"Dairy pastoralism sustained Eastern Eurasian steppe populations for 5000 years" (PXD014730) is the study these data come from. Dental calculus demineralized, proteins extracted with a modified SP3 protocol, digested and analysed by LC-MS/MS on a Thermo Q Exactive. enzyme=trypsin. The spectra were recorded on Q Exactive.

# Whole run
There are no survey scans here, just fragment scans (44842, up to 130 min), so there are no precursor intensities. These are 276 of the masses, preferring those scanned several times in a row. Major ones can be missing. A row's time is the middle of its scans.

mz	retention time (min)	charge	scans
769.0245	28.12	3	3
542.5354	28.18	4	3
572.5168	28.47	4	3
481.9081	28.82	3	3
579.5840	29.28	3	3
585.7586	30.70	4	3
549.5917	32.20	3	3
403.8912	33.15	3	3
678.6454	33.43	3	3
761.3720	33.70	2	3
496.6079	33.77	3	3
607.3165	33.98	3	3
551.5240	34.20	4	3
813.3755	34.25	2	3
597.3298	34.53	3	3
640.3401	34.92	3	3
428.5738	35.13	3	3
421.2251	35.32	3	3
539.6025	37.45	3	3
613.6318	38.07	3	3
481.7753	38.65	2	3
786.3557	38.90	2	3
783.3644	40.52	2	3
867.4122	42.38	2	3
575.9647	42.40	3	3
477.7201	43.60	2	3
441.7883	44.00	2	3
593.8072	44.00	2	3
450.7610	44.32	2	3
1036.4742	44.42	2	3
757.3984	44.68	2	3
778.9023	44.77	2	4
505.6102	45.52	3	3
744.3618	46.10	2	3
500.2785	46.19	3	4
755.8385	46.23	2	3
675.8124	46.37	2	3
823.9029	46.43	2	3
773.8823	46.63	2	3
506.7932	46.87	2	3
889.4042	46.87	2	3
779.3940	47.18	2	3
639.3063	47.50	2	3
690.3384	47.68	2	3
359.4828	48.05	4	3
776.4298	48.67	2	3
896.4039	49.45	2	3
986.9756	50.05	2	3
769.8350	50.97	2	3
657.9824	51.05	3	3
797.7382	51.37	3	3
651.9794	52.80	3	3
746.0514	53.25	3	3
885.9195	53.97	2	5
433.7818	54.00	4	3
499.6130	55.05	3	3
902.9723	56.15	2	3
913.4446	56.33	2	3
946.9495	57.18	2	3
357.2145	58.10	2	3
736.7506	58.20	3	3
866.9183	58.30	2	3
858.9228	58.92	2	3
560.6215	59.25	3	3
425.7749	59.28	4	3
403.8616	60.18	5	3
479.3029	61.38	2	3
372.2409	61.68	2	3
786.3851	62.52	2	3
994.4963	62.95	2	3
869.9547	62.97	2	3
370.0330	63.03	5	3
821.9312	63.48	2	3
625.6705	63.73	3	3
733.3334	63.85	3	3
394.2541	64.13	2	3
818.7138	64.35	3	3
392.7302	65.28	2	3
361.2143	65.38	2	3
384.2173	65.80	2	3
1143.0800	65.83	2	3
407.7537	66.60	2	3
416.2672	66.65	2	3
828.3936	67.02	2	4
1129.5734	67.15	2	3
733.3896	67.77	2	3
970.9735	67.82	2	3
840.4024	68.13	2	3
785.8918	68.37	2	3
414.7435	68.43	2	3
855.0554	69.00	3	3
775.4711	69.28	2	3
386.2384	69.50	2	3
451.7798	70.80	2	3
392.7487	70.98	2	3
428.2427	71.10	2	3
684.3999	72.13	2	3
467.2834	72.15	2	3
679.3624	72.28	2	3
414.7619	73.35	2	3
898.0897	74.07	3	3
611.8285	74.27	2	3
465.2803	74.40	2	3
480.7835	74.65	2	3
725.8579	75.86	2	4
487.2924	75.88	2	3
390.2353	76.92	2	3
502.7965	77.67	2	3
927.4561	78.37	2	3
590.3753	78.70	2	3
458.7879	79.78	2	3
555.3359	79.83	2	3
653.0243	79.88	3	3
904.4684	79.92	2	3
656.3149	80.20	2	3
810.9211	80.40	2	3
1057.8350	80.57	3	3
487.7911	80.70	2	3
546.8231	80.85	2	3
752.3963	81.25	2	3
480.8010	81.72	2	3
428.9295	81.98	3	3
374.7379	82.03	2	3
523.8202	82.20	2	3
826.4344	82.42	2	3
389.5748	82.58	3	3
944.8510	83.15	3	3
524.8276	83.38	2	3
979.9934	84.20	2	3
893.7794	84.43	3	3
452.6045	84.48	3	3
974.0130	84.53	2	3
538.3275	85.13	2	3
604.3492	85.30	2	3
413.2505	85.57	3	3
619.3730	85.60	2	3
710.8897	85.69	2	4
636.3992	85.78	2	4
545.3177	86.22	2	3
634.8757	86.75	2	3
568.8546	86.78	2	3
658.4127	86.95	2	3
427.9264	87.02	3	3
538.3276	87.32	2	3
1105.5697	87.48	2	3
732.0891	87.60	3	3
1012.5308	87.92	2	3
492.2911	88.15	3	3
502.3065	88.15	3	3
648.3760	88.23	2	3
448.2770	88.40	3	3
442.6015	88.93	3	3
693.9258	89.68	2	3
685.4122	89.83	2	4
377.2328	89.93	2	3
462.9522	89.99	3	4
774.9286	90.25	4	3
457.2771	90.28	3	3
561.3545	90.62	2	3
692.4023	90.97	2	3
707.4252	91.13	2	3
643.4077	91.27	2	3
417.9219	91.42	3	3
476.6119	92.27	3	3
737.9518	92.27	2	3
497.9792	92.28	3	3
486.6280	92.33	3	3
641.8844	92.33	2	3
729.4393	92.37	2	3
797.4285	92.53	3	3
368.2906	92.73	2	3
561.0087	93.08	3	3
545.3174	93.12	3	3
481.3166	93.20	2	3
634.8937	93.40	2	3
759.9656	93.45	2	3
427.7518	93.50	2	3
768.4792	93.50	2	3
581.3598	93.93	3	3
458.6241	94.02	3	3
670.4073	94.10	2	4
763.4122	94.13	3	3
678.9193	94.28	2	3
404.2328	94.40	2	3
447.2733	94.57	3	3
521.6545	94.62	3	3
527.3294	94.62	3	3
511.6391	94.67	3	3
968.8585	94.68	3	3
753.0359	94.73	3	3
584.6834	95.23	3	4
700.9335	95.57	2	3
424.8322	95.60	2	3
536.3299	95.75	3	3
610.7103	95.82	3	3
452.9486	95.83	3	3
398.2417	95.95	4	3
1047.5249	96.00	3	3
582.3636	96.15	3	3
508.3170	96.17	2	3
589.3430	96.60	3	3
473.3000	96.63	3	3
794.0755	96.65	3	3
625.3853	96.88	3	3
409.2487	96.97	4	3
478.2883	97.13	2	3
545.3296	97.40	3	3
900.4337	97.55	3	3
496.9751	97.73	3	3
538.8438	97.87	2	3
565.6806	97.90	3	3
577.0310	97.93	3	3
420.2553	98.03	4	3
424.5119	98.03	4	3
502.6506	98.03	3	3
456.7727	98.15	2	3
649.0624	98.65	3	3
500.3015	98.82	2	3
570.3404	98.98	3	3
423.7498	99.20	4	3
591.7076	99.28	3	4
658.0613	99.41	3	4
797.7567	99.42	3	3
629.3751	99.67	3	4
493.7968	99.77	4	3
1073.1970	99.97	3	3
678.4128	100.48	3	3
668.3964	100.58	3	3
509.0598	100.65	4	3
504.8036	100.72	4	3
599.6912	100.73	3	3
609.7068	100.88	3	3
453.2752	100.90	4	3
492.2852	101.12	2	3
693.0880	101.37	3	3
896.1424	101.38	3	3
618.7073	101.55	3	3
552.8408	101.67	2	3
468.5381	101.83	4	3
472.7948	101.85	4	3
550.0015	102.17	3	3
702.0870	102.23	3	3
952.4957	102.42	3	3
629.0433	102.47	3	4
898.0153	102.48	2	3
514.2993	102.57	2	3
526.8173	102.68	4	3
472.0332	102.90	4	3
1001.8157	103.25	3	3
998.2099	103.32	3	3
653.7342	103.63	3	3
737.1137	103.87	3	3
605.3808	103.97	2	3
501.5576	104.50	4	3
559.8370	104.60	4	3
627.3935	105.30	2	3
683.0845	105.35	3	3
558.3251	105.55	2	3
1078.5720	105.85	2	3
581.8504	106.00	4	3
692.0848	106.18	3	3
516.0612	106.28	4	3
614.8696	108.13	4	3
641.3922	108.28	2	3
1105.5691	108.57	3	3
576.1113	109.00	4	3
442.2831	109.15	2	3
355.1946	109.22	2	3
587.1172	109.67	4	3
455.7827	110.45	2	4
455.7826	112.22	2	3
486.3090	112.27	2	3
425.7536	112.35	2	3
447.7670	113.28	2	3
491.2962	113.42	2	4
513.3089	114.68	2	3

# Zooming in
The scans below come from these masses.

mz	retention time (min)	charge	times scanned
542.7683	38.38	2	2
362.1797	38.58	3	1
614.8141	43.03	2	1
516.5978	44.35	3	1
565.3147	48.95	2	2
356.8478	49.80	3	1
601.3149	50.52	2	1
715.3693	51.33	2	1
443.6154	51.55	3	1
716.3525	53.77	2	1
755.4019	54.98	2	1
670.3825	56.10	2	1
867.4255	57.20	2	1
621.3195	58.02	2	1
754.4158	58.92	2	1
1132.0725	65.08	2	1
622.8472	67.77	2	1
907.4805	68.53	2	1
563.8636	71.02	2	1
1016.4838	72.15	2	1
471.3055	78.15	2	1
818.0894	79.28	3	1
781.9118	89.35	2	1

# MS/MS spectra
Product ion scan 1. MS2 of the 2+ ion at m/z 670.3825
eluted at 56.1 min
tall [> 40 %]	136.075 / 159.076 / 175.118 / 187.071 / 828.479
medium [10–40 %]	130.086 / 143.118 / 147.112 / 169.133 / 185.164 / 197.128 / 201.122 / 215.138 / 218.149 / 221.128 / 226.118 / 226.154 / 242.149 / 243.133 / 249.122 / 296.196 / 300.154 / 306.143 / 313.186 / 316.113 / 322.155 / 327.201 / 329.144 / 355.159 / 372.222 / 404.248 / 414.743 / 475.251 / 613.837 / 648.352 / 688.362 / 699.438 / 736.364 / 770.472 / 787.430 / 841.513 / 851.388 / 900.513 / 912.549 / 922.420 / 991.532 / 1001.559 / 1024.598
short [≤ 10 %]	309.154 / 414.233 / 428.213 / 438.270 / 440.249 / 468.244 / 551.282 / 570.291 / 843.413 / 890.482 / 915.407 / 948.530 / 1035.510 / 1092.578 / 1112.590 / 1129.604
Best hit: DALQAAAPVVISGK (99%)
Fragment assignments: 147.112 = y1, 404.248 = y4, 699.438 = y7, 770.472 = y8, 841.513 = y9, 912.549 = y10, 187.071 = b2, 300.154 = b3, 428.213 = b4, 570.291 = b6, 130.086 = y1-NH3, 159.076 = a2, 296.196 = internal-PVV, 313.186 = internal-ALQ

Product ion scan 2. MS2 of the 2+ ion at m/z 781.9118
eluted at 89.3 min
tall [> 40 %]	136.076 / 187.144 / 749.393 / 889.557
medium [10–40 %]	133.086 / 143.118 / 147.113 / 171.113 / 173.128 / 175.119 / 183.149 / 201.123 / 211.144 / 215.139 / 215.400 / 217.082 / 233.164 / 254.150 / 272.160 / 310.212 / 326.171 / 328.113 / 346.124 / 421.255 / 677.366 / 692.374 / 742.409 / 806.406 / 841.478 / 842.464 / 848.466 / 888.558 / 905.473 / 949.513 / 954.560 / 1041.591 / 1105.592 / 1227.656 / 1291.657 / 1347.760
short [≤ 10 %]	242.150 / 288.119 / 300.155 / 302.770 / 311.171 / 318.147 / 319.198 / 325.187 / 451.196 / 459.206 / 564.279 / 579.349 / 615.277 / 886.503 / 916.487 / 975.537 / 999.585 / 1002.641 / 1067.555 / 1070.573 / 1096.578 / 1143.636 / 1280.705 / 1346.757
Best hit: GLTGESLVELLEM[Oxidation]R (99%)
Fragment assignments: 175.119 = y1, 451.196 = y3, 564.279 = y4, 677.366 = y5, 806.406 = y6, 905.473 = y7, 1105.592 = y9, 1291.657 = y11, 171.113 = b2, 272.160 = b3, 742.409 = y6-CH4SO, 841.478 = y7-CH4SO, 954.560 = y8-CH4SO, 1041.591 = y9-CH4SO, 1227.656 = y11-CH4SO, 254.150 = b3-H2O, 311.171 = b4-H2O, 143.118 = a2, 288.119 = internal-TGE

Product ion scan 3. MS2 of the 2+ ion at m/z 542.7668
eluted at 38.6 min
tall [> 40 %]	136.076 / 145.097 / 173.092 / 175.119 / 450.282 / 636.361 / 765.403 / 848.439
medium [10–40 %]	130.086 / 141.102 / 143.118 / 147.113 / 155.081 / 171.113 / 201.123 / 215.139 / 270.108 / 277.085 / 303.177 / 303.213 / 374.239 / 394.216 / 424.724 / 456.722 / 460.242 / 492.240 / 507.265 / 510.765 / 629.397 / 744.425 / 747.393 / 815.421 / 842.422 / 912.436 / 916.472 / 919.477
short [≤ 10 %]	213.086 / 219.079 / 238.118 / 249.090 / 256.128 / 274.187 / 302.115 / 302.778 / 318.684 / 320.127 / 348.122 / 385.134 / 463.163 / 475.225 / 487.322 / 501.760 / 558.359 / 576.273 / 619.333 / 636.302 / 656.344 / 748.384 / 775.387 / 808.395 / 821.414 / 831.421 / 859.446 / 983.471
Best hit: TAM[Oxidation]EWFKR (99%)
Fragment assignments: 175.119 = y1, 303.213 = y2, 450.282 = y3, 636.361 = y4, 318.684 = y4 2+, 765.403 = y5, 912.436 = y6, 456.722 = y6 2+, 983.471 = y7, 492.240 = y7 2+, 173.092 = b2, 320.127 = b3, 619.333 = y4-NH3, 747.393 = y5-H2O, 848.439 = y6-CH4SO, 424.724 = y6-CH4SO 2+, 919.477 = y7-CH4SO, 460.242 = y7-CH4SO 2+, 155.081 = b2-H2O, 256.128 = b3-CH4SO, 302.115 = b3-H2O, 145.097 = a2, 510.765 = precursor-CH4SO 2+, 219.079 = internal-AM[Oxidation], 249.090 = internal-M[Oxidation]E-CO, 277.085 = internal-M[Oxidation]E, 348.122 = internal-AM[Oxidation]E, 463.163 = internal-M[Oxidation]EW

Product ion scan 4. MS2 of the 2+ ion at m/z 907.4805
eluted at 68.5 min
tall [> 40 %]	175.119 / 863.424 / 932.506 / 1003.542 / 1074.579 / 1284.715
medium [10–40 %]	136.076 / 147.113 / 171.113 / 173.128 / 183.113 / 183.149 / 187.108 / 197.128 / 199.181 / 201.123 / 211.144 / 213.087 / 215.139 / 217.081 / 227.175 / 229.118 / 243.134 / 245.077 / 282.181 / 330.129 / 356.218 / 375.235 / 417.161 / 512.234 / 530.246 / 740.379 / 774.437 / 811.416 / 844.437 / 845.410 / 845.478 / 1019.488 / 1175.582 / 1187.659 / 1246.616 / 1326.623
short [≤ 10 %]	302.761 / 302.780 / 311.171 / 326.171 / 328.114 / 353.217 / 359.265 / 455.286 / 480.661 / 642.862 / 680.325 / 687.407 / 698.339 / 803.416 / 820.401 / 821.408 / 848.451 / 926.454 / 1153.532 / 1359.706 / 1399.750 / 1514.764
Best hit: LSVDDPLAASASAQEIVK (99%)
Fragment assignments: 147.113 = y1, 359.265 = y3, 687.407 = y6, 774.437 = y7, 845.478 = y8, 932.506 = y9, 1003.542 = y10, 1074.579 = y11, 1187.659 = y12, 1284.715 = y13, 642.862 = y13 2+, 1399.750 = y14, 1514.764 = y15, 201.123 = b2, 530.246 = b5, 740.379 = b7, 811.416 = b8, 183.113 = b2-H2O, 282.181 = b3-H2O, 512.234 = b5-H2O, 173.128 = a2, 183.149 = internal-PL-CO, 187.108 = internal-SV, 211.144 = internal-PL, 213.087 = internal-DP, 215.139 = internal-EI-CO, 243.134 = internal-EI, 326.171 = internal-DPL, 328.114 = internal-DDP, 330.129 = internal-VDD, 353.217 = internal-PLAA, 417.161 = internal-SVDD

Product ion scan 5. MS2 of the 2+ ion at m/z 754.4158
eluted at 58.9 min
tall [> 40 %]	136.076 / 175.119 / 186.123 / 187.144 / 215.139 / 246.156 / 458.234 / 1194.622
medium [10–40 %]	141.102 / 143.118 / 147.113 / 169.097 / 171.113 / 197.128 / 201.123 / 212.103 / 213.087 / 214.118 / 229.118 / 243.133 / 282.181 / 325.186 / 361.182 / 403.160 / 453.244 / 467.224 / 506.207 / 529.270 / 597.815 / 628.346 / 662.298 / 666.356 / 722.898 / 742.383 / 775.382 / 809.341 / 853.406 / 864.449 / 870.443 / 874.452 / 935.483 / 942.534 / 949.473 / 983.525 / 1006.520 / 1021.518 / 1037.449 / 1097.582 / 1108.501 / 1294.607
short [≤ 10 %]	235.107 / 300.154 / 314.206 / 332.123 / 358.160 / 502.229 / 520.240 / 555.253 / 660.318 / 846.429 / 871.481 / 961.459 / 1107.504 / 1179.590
Best hit: TIVPNLQNVAPDAR (99%)
Fragment assignments: 175.119 = y1, 246.156 = y2, 361.182 = y3, 458.234 = y4, 529.270 = y5, 628.346 = y6, 742.383 = y7, 870.443 = y8, 983.525 = y9, 1194.622 = y11, 597.815 = y11 2+, 215.139 = b2, 314.206 = b3, 853.406 = y8-NH3, 197.128 = b2-H2O, 187.144 = a2, 141.102 = internal-AP-CO, 143.118 = internal-VA-CO, 169.097 = internal-AP, 171.113 = internal-VA, 186.123 = internal-NV-CO, 212.103 = internal-PN, 213.087 = internal-PD, 214.118 = internal-NV, 325.186 = internal-PNL, 453.244 = internal-PNLQ, 666.356 = internal-PNLQNV

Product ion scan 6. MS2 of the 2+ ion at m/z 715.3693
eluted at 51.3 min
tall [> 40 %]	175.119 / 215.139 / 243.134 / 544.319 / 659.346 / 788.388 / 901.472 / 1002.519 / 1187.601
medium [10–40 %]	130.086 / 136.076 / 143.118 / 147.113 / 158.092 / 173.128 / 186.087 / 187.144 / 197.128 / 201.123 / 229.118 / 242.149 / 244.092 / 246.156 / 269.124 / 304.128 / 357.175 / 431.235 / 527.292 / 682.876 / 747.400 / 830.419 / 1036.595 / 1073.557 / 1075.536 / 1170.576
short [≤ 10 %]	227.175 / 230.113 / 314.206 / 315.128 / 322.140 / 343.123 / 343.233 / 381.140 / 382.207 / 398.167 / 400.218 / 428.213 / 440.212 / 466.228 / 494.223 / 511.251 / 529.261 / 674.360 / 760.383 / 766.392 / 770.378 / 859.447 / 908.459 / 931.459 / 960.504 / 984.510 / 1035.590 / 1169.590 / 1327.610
Best hit: LENATIEDLGQAR (50%); else LENATLEDLGQAR (50%)
Fragment assignments for the first candidate: 175.119 = y1, 246.156 = y2, 431.235 = y4, 544.319 = y5, 659.346 = y6, 788.388 = y7, 901.472 = y8, 1002.519 = y9, 1073.557 = y10, 1187.601 = y11, 243.134 = b2, 357.175 = b3, 428.213 = b4, 529.261 = b5, 158.092 = y1-NH3, 527.292 = y5-NH3, 770.378 = y7-H2O, 984.510 = y9-H2O, 1169.590 = y11-H2O, 1170.576 = y11-NH3, 511.251 = b5-H2O, 215.139 = a2, 400.218 = a4, 186.087 = internal-NA, 201.123 = internal-DL-CO, 229.118 = internal-DL, 244.092 = internal-EN, 315.128 = internal-ENA

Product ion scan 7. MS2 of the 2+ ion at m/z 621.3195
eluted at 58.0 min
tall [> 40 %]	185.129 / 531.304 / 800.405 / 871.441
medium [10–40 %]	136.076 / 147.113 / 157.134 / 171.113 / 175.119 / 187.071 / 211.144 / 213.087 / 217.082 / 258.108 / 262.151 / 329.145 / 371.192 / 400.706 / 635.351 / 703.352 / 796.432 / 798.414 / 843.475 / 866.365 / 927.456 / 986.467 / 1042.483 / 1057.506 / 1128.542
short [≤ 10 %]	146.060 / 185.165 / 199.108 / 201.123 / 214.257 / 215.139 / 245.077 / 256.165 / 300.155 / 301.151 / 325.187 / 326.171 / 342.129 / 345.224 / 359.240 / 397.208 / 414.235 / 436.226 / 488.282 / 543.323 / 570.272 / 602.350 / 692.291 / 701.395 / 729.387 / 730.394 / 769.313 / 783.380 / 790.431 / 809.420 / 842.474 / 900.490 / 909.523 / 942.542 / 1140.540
Best hit: LAADAPGDWGLR (99%)
Fragment assignments: 175.119 = y1, 345.224 = y3, 531.304 = y4, 703.352 = y6, 800.405 = y7, 400.706 = y7 2+, 871.441 = y8, 436.226 = y8 2+, 986.467 = y9, 1057.506 = y10, 1128.542 = y11, 185.129 = b2, 256.165 = b3, 371.192 = b4, 783.380 = y7-NH3, 157.134 = a2, 171.113 = internal-GL, 187.071 = internal-AD, 258.108 = internal-AAD, 329.145 = internal-AADA

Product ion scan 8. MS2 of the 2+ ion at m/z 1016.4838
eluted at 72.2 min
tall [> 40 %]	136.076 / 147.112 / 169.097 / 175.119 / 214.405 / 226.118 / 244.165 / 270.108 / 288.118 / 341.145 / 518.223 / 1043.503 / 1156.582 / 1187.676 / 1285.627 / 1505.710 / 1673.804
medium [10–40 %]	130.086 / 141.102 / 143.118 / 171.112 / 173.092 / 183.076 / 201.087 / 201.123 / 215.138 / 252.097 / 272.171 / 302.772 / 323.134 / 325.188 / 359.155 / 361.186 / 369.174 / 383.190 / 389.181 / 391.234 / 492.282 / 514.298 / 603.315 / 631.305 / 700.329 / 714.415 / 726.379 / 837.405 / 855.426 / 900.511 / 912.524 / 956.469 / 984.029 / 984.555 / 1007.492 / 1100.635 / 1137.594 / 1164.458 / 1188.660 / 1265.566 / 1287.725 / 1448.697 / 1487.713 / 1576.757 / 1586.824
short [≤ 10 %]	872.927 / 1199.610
Best hit: EASAPAGYELSTESFTFPK (99%)
Fragment assignments: 147.112 = y1, 244.165 = y2, 391.234 = y3, 492.282 = y4, 726.379 = y6, 855.426 = y7, 956.469 = y8, 1043.503 = y9, 1156.582 = y10, 1285.627 = y11, 1448.697 = y12, 1505.710 = y13, 1576.757 = y14, 1673.804 = y15, 837.405 = y15 2+, 872.927 = y16 2+, 201.087 = b2, 288.118 = b3, 359.155 = b4, 130.086 = y1-NH3, 1487.713 = y13-H2O, 183.076 = b2-H2O, 270.108 = b3-H2O, 341.145 = b4-H2O, 173.092 = a2, 141.102 = internal-AP-CO, 169.097 = internal-AP, 201.123 = internal-LS, 226.118 = internal-PAG, 389.181 = internal-PAGY, 518.223 = internal-PAGYE, 631.305 = internal-PAGYEL, 136.076 = immonium Y

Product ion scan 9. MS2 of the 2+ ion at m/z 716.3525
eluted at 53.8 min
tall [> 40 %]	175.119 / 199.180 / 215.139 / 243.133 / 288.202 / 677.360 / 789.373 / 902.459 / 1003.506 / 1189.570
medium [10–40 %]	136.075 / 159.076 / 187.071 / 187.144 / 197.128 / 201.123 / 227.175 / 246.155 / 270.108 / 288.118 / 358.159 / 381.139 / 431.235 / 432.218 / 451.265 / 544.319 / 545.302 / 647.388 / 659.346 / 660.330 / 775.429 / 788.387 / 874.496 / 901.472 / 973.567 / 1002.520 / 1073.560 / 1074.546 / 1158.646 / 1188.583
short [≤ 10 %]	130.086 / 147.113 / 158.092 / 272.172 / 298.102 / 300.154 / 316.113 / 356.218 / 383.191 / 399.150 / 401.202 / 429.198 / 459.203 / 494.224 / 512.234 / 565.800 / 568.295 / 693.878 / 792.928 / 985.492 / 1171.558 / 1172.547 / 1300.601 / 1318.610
Best hit: LEN[Deamidated]ATLEDLGQ[Deamidated]AR (70%); else LEN[Deamidated]ATIEDLGQ[Deamidated]AR (25%)
Fragment assignments for the first candidate: 175.119 = y1, 246.155 = y2, 432.218 = y4, 545.302 = y5, 660.330 = y6, 789.373 = y7, 902.459 = y8, 1003.506 = y9, 1074.546 = y10, 1189.570 = y11, 1318.610 = y12, 243.133 = b2, 358.159 = b3, 429.198 = b4, 158.092 = y1-NH3, 985.492 = y9-H2O, 1171.558 = y11-H2O, 1172.547 = y11-NH3, 1300.601 = y12-H2O, 512.234 = b5-H2O, 215.139 = a2, 401.202 = a4, 159.076 = internal-N[Deamidated]A-CO, 187.071 = internal-N[Deamidated]A, 270.108 = internal-N[Deamidated]AT-H2O, 288.118 = internal-N[Deamidated]AT, 298.102 = internal-EN[Deamidated]A-H2O, 300.154 = internal-LGQ[Deamidated], 316.113 = internal-EN[Deamidated]A

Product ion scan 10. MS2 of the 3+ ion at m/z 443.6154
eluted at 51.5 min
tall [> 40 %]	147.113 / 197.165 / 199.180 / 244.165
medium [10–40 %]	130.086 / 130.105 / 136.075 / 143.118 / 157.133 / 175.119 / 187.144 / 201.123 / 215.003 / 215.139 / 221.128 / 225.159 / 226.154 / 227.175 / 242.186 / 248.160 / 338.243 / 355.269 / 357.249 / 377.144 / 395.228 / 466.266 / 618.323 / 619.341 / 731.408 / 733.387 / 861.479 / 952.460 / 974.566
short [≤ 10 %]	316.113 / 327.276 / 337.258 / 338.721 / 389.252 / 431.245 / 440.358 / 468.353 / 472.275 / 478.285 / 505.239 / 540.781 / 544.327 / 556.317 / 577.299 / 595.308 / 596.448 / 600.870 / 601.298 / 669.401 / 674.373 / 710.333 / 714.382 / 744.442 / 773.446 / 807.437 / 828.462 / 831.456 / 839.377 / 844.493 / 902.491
Best hit: KIIIKNFDIPK (99%)
Fragment assignments: 147.113 = y1, 244.165 = y2, 357.249 = y3, 472.275 = y4, 619.341 = y5, 733.387 = y6, 861.479 = y7, 431.245 = y7 2+, 974.566 = y8, 544.327 = y9 2+, 600.870 = y10 2+, 242.186 = b2, 355.269 = b3, 468.353 = b4, 596.448 = b5, 130.086 = y1-NH3, 226.154 = y2-H2O, 225.159 = b2-NH3, 337.258 = b3-H2O, 338.243 = b3-NH3, 478.285 = b8-NH3 2+, 327.276 = a3, 440.358 = a4, 377.144 = internal-NFD, 505.239 = internal-KNFD

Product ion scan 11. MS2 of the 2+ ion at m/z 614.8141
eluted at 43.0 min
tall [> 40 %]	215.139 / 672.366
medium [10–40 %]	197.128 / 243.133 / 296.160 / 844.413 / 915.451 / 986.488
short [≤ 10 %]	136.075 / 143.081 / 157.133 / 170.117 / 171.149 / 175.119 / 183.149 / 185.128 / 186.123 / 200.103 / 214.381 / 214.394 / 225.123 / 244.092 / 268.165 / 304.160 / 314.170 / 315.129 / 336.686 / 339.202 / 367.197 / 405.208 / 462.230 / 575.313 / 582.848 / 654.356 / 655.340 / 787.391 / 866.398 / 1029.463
Best hit: EIAAGDPLGTER (99%)
Fragment assignments: 175.119 = y1, 304.160 = y2, 405.208 = y3, 462.230 = y4, 575.313 = y5, 672.366 = y6, 336.686 = y6 2+, 787.391 = y7, 844.413 = y8, 915.451 = y9, 986.488 = y10, 243.133 = b2, 314.170 = b3, 654.356 = y6-H2O, 655.340 = y6-NH3, 225.123 = b2-H2O, 296.160 = b3-H2O, 367.197 = b4-H2O, 215.139 = a2, 143.081 = internal-AA, 157.133 = internal-IA-CO, 185.128 = internal-IA, 200.103 = internal-AAG, 244.092 = internal-AGD, 268.165 = internal-PLG, 315.129 = internal-AAGD

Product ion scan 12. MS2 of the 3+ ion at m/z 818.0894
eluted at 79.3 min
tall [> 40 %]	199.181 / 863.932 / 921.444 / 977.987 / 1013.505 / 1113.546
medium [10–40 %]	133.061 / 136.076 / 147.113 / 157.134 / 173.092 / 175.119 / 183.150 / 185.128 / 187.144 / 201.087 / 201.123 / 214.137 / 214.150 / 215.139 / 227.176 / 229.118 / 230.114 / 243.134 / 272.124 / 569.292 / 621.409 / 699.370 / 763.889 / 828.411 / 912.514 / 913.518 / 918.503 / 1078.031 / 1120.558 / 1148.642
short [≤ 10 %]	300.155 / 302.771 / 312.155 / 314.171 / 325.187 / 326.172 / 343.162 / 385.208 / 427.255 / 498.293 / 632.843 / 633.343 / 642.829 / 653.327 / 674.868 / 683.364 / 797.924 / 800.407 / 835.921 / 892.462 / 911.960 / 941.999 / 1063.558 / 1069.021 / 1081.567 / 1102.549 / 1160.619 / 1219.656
Best hit: LIAEALDAEEIFPAGPGRYYTR (99%)
Fragment assignments: 175.119 = y1, 569.292 = y10 2+, 642.829 = y11 2+, 699.370 = y12 2+, 763.889 = y13 2+, 828.411 = y14 2+, 863.932 = y15 2+, 921.444 = y16 2+, 977.987 = y17 2+, 1013.505 = y18 2+, 1078.031 = y19 2+, 1113.546 = y20 2+, 227.176 = b2, 427.255 = b4, 498.293 = b5, 1120.558 = y10-NH3, 1069.021 = y19-H2O 2+, 199.181 = a2, 157.134 = internal-IA-CO, 173.092 = internal-AE-CO, 185.128 = internal-IA, 201.087 = internal-AE, 201.123 = internal-LD-CO, 215.139 = internal-EI-CO, 229.118 = internal-LD, 243.134 = internal-EI, 272.124 = internal-AEA, 300.155 = internal-ALD, 314.171 = internal-IAE, 385.208 = internal-IAEA, 136.076 = immonium Y

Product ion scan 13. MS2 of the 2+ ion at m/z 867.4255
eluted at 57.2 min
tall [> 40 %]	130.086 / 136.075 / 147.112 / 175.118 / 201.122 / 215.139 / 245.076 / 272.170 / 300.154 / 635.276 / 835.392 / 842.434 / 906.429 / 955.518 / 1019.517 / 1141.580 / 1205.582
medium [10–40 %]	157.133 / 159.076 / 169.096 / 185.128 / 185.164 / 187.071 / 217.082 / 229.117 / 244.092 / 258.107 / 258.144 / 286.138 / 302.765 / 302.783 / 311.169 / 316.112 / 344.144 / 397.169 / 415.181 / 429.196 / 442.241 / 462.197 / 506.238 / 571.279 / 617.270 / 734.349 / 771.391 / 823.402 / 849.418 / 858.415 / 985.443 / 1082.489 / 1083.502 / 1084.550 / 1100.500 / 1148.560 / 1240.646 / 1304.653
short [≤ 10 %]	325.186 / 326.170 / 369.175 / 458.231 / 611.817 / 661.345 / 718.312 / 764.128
Best hit: LADEVGELATVESM[Oxidation]PR via the M+1 peak (98%)
Fragment assignments: 175.118 = y1, 272.170 = y2, 506.238 = y4, 635.276 = y5, 734.349 = y6, 835.392 = y7, 906.429 = y8, 1019.517 = y9, 1148.560 = y10, 1205.582 = y11, 1304.653 = y12, 185.128 = b2, 300.154 = b3, 429.196 = b4, 442.241 = y4-CH4SO, 571.279 = y5-CH4SO, 617.270 = y5-H2O, 842.434 = y8-CH4SO, 955.518 = y9-CH4SO, 1141.580 = y11-CH4SO, 1240.646 = y12-CH4SO, 157.133 = a2, 858.415 = precursor-NH3 2+, 286.138 = internal-EVG, 316.112 = internal-ADE, 344.144 = internal-DEV, 415.181 = internal-ADEV

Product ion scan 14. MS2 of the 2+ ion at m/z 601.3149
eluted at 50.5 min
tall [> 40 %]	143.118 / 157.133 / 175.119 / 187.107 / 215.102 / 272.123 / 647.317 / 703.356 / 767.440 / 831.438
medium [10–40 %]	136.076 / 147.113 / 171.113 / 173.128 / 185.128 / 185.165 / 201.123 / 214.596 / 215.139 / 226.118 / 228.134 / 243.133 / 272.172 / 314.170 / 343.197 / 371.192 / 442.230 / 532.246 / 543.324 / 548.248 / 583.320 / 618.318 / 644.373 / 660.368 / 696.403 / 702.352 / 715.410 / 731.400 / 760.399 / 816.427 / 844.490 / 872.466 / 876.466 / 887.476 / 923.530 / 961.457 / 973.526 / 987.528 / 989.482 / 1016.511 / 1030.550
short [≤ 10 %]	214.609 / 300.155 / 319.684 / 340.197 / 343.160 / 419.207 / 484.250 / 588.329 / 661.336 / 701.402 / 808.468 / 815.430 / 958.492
Best hit: DVGVAIVEM[Oxidation]PR (99%)
Fragment assignments: 175.119 = y1, 272.172 = y2, 419.207 = y3, 548.248 = y4, 647.317 = y5, 760.399 = y6, 831.438 = y7, 987.528 = y9, 215.102 = b2, 272.123 = b3, 371.192 = b4, 442.230 = b5, 484.250 = y4-CH4SO, 583.320 = y5-CH4SO, 696.403 = y6-CH4SO, 767.440 = y7-CH4SO, 923.530 = y9-CH4SO, 187.107 = a2, 343.197 = a4, 228.134 = internal-GVA

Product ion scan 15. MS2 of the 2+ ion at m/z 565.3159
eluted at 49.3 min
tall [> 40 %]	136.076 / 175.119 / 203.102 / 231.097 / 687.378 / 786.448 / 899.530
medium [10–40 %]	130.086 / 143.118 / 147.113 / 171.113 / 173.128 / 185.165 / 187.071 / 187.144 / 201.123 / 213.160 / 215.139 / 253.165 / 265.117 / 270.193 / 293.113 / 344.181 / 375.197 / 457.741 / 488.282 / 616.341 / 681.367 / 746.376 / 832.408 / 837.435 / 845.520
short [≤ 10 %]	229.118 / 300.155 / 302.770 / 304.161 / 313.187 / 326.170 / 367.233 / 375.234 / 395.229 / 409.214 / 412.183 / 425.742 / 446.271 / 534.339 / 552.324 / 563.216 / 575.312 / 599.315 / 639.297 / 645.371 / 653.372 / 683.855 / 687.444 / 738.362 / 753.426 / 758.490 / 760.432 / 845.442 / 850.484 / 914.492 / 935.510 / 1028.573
Best hit: TELVAQIAER (99%)
Fragment assignments: 175.119 = y1, 304.161 = y2, 375.197 = y3, 488.282 = y4, 616.341 = y5, 687.378 = y6, 786.448 = y7, 899.530 = y8, 1028.573 = y9, 231.097 = b2, 344.181 = b3, 599.315 = y5-NH3, 326.170 = b3-H2O, 203.102 = a2, 143.118 = internal-VA-CO, 171.113 = internal-VA, 185.165 = internal-LV-CO, 213.160 = internal-LV, 313.187 = internal-AQI

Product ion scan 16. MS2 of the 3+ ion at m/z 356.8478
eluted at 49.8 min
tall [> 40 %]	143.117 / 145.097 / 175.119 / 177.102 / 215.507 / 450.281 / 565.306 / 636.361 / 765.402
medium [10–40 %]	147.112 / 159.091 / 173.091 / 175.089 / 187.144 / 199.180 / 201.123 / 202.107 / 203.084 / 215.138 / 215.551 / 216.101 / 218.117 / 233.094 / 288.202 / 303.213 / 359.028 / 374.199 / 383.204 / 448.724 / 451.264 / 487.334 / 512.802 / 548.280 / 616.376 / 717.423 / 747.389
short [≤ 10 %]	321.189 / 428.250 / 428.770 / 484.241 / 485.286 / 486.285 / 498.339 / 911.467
Compared with scan 3, this peptide measures about 16.00 Da lighter. Shared peaks include scan 3's b2, y1, y2, y3, y4 and y5. Moved by the same mass, divided by the ion's charge: scan 3's y6 2+ to 448.724, y7 2+ to 484.241.
Best hit: TAMEWFKR (99%)
Fragment assignments: 175.119 = y1, 303.213 = y2, 450.281 = y3, 636.361 = y4, 765.402 = y5, 383.204 = y5 2+, 448.724 = y6 2+, 484.241 = y7 2+, 173.091 = b2, 747.389 = y5-H2O, 374.199 = y5-H2O 2+, 145.097 = a2, 175.089 = internal-AM-CO, 203.084 = internal-AM, 159.091 = immonium W

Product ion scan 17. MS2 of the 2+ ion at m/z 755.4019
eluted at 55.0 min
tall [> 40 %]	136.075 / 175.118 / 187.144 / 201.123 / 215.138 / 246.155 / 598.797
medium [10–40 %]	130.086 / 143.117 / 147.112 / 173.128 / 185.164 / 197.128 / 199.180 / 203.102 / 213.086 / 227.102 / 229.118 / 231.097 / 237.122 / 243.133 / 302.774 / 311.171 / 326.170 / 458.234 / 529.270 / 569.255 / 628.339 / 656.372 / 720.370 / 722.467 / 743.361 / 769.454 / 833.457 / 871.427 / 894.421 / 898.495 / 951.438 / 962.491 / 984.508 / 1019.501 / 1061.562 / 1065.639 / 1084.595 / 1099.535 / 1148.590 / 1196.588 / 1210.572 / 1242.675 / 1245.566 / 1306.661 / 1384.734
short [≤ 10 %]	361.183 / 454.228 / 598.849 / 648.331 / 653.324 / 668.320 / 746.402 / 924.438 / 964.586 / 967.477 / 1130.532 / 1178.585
Against scan 5, this peptide measures about 1.97 Da heavier. Shared peaks include scan 5's b2, y1, y2, y3, y4, y5 and y6. Shifted by that mass, divided by the ion's charge: scan 5's y11 to 1196.588, y11 2+ to 598.797.
Best hit: TIVPN[Deamidated]LQN[Deamidated]VAPDAR (98%)
Fragment assignments: 175.118 = y1, 246.155 = y2, 361.183 = y3, 458.234 = y4, 529.270 = y5, 628.339 = y6, 743.361 = y7, 871.427 = y8, 984.508 = y9, 1099.535 = y10, 1196.588 = y11, 598.797 = y11 2+, 648.331 = y12 2+, 215.138 = b2, 967.477 = y9-NH3, 1178.585 = y11-H2O, 197.128 = b2-H2O, 187.144 = a2, 201.123 = internal-N[Deamidated]L-CO, 213.086 = internal-PN[Deamidated], 229.118 = internal-N[Deamidated]L, 326.170 = internal-PN[Deamidated]L, 454.228 = internal-PN[Deamidated]LQ, 569.255 = internal-PN[Deamidated]LQN[Deamidated], 668.320 = internal-PN[Deamidated]LQN[Deamidated]V

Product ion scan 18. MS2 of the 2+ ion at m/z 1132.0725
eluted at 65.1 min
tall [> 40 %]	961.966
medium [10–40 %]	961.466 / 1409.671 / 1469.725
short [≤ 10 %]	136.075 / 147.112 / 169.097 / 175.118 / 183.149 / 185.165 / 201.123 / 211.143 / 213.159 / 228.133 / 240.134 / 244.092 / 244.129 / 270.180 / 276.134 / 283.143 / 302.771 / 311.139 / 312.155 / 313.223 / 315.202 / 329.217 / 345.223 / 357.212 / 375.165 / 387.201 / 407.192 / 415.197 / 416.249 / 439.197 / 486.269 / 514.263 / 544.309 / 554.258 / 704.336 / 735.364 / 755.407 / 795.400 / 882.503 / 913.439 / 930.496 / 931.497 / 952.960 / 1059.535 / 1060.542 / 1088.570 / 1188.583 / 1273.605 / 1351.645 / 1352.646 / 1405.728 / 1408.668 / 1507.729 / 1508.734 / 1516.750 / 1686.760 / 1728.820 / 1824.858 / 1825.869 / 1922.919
Best hit: LVGAPPGYVGYEQ[Deamidated]GGQ[Deamidated]LTEAVR (85%)
Fragment assignments: 175.118 = y1, 345.223 = y3, 931.497 = y9, 1060.542 = y10, 1352.646 = y12, 1409.671 = y13, 1508.734 = y14, 1728.820 = y16, 1825.869 = y17, 913.439 = y17 2+, 1922.919 = y18, 961.966 = y18 2+, 213.159 = b2, 270.180 = b3, 755.407 = b8, 952.960 = y18-H2O 2+, 185.165 = a2, 169.097 = internal-AP, 415.197 = internal-PPGY, 136.075 = immonium Y

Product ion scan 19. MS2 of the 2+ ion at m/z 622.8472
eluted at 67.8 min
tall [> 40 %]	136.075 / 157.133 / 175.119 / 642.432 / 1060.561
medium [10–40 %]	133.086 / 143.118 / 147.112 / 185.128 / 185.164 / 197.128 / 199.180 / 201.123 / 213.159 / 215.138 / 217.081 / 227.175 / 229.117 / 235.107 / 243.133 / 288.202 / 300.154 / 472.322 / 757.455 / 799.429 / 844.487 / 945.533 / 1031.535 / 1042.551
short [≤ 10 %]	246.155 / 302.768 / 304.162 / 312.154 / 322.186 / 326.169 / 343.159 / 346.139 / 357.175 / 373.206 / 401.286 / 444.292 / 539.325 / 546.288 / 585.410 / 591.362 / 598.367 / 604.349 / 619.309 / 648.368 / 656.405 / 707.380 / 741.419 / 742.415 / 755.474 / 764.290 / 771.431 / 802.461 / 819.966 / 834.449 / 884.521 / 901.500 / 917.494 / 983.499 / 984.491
Best hit: AIDTSDGLAILR (99%)
Fragment assignments: 175.119 = y1, 288.202 = y2, 401.286 = y3, 472.322 = y4, 585.410 = y5, 642.432 = y6, 757.455 = y7, 844.487 = y8, 945.533 = y9, 1060.561 = y10, 185.128 = b2, 300.154 = b3, 1042.551 = y10-H2O, 157.133 = a2, 199.180 = internal-IL-CO, 201.123 = internal-ID-CO, 217.081 = internal-DT, 227.175 = internal-IL, 229.117 = internal-ID, 357.175 = internal-DGLA

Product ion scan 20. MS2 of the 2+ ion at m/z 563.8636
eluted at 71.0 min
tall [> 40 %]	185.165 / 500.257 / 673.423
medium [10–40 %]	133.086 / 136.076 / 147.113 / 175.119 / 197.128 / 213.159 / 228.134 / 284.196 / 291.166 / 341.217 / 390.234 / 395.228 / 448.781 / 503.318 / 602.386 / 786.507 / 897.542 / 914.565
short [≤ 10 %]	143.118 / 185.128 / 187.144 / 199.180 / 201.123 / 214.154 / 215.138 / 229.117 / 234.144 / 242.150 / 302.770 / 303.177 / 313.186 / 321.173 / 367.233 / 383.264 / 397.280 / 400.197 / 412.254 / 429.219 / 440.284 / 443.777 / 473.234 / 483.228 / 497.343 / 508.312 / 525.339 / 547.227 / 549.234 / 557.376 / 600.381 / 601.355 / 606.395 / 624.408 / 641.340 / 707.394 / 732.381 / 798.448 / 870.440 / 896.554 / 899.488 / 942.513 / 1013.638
Best hit: LVQLAVLVGSK (99%)
Fragment assignments: 147.113 = y1, 234.144 = y2, 291.166 = y3, 390.234 = y4, 503.318 = y5, 602.386 = y6, 673.423 = y7, 786.507 = y8, 914.565 = y9, 1013.638 = y10, 213.159 = b2, 341.217 = b3, 525.339 = b5, 624.408 = b6, 896.554 = y9-H2O, 897.542 = y9-NH3, 448.781 = y9-H2O 2+, 508.312 = b5-NH3, 606.395 = b6-H2O, 185.165 = a2, 497.343 = a5, 185.128 = internal-LA, 214.154 = internal-QL-CO, 228.134 = internal-VQ, 242.150 = internal-QL, 284.196 = internal-LAV, 313.186 = internal-QLA, 383.264 = internal-AVLV, 397.280 = internal-LAVL, 412.254 = internal-VQLA

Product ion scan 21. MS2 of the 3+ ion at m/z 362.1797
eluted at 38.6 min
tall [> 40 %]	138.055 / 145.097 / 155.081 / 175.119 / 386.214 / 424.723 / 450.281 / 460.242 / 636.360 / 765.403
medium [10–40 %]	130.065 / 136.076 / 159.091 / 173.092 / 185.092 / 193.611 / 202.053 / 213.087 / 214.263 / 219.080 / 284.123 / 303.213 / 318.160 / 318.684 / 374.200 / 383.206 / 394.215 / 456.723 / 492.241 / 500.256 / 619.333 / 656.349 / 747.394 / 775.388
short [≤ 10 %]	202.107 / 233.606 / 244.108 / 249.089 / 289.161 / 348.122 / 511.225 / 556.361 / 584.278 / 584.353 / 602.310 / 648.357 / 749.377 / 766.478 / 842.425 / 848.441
Same neutral mass as scan 3, in a different charge state and at about the same time. Shared peaks include that scan's y1, y2, y3, y4, y4 2+, y5, y6 2+ and y7 2+.
Best hit: TAM[Oxidation]EWFKR (99%)
Fragment assignments: 175.119 = y1, 303.213 = y2, 450.281 = y3, 636.360 = y4, 318.684 = y4 2+, 765.403 = y5, 383.206 = y5 2+, 456.723 = y6 2+, 492.241 = y7 2+, 173.092 = b2, 619.333 = y4-NH3, 747.394 = y5-H2O, 374.200 = y5-H2O 2+, 848.441 = y6-CH4SO, 424.723 = y6-CH4SO 2+, 460.242 = y7-CH4SO 2+, 155.081 = b2-H2O, 145.097 = a2, 219.080 = internal-AM[Oxidation], 348.122 = internal-AM[Oxidation]E, 159.091 = immonium W

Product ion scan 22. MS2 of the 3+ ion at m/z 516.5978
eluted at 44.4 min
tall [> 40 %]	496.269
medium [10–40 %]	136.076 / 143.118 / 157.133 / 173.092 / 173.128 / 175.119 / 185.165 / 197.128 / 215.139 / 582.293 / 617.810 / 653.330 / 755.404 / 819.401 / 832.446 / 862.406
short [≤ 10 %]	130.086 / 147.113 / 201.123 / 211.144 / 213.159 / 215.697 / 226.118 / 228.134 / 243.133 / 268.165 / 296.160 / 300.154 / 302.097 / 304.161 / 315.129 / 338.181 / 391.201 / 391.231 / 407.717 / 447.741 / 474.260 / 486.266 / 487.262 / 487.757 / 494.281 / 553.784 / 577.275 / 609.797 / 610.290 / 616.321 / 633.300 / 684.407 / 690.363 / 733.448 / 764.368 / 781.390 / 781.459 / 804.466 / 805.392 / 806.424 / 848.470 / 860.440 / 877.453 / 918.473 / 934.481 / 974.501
Against scan 11, the neutral mass is about 319.16 Da heavier. Shared peaks include scan 11's b2 and y1. Moved by the same mass, divided by the ion's charge: scan 11's y4 to 781.390 (y6 here), y6 2+ to 496.269 (y8 2+ here).
Best hit: EIAAGDPLGTERYR (99%)
Fragment assignments: 175.119 = y1, 338.181 = y2, 494.281 = y3, 781.390 = y6, 391.201 = y6 2+, 447.741 = y7 2+, 496.269 = y8 2+, 553.784 = y9 2+, 582.293 = y10 2+, 617.810 = y11 2+, 653.330 = y12 2+, 243.133 = b2, 764.368 = y6-NH3, 877.453 = y7-NH3, 974.501 = y8-NH3, 487.262 = y8-H2O 2+, 487.757 = y8-NH3 2+, 296.160 = b3-H2O, 215.139 = a2, 211.144 = internal-PL, 268.165 = internal-PLG, 315.129 = internal-AAGD, 136.076 = immonium Y

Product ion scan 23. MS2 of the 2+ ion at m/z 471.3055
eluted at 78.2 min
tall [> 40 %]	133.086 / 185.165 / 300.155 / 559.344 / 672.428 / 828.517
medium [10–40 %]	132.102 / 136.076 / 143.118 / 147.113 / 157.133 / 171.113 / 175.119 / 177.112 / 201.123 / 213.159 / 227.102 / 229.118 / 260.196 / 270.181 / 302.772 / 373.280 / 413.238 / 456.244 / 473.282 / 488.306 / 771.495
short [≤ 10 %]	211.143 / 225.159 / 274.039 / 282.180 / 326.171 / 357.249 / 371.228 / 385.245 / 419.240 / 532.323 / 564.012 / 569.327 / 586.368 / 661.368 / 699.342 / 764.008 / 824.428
Best hit: LGVIAN[Deamidated]LLK (99%)
Fragment assignments: 147.113 = y1, 260.196 = y2, 373.280 = y3, 488.306 = y4, 559.344 = y5, 672.428 = y6, 771.495 = y7, 828.517 = y8, 171.113 = b2, 270.181 = b3, 569.327 = b6, 143.118 = a2, 185.165 = internal-VI-CO, 201.123 = internal-N[Deamidated]L-CO, 213.159 = internal-VI, 229.118 = internal-N[Deamidated]L, 300.155 = internal-IAN[Deamidated], 413.238 = internal-IAN[Deamidated]L

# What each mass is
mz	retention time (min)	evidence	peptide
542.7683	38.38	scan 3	TAM[Oxidation]EWFKR
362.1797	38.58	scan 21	TAM[Oxidation]EWFKR
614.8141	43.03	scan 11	EIAAGDPLGTER
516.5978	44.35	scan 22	EIAAGDPLGTERYR
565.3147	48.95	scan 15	TELVAQIAER
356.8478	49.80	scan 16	TAMEWFKR
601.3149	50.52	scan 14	DVGVAIVEM[Oxidation]PR
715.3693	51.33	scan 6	LENATIEDLGQAR (I or L uncertain)
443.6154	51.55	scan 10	KIIIKNFDIPK
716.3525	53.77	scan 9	LEN[Deamidated]ATLEDLGQ[Deamidated]AR (I or L uncertain)
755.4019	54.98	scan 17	TIVPN[Deamidated]LQN[Deamidated]VAPDAR
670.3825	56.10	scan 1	DALQAAAPVVISGK
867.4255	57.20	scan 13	LADEVGELATVESM[Oxidation]PR via the M+1 peak
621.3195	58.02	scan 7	LAADAPGDWGLR
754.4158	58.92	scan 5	TIVPNLQNVAPDAR
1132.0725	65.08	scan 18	LVGAPPGYVGYEQ[Deamidated]GGQ[Deamidated]LTEAVR
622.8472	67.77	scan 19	AIDTSDGLAILR
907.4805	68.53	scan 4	LSVDDPLAASASAQEIVK
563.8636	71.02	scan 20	LVQLAVLVGSK
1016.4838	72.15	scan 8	EASAPAGYELSTESFTFPK
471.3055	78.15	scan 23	LGVIAN[Deamidated]LLK
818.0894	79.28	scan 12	LIAEALDAEEIFPAGPGRYYTR
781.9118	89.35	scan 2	GLTGESLVELLEM[Oxidation]R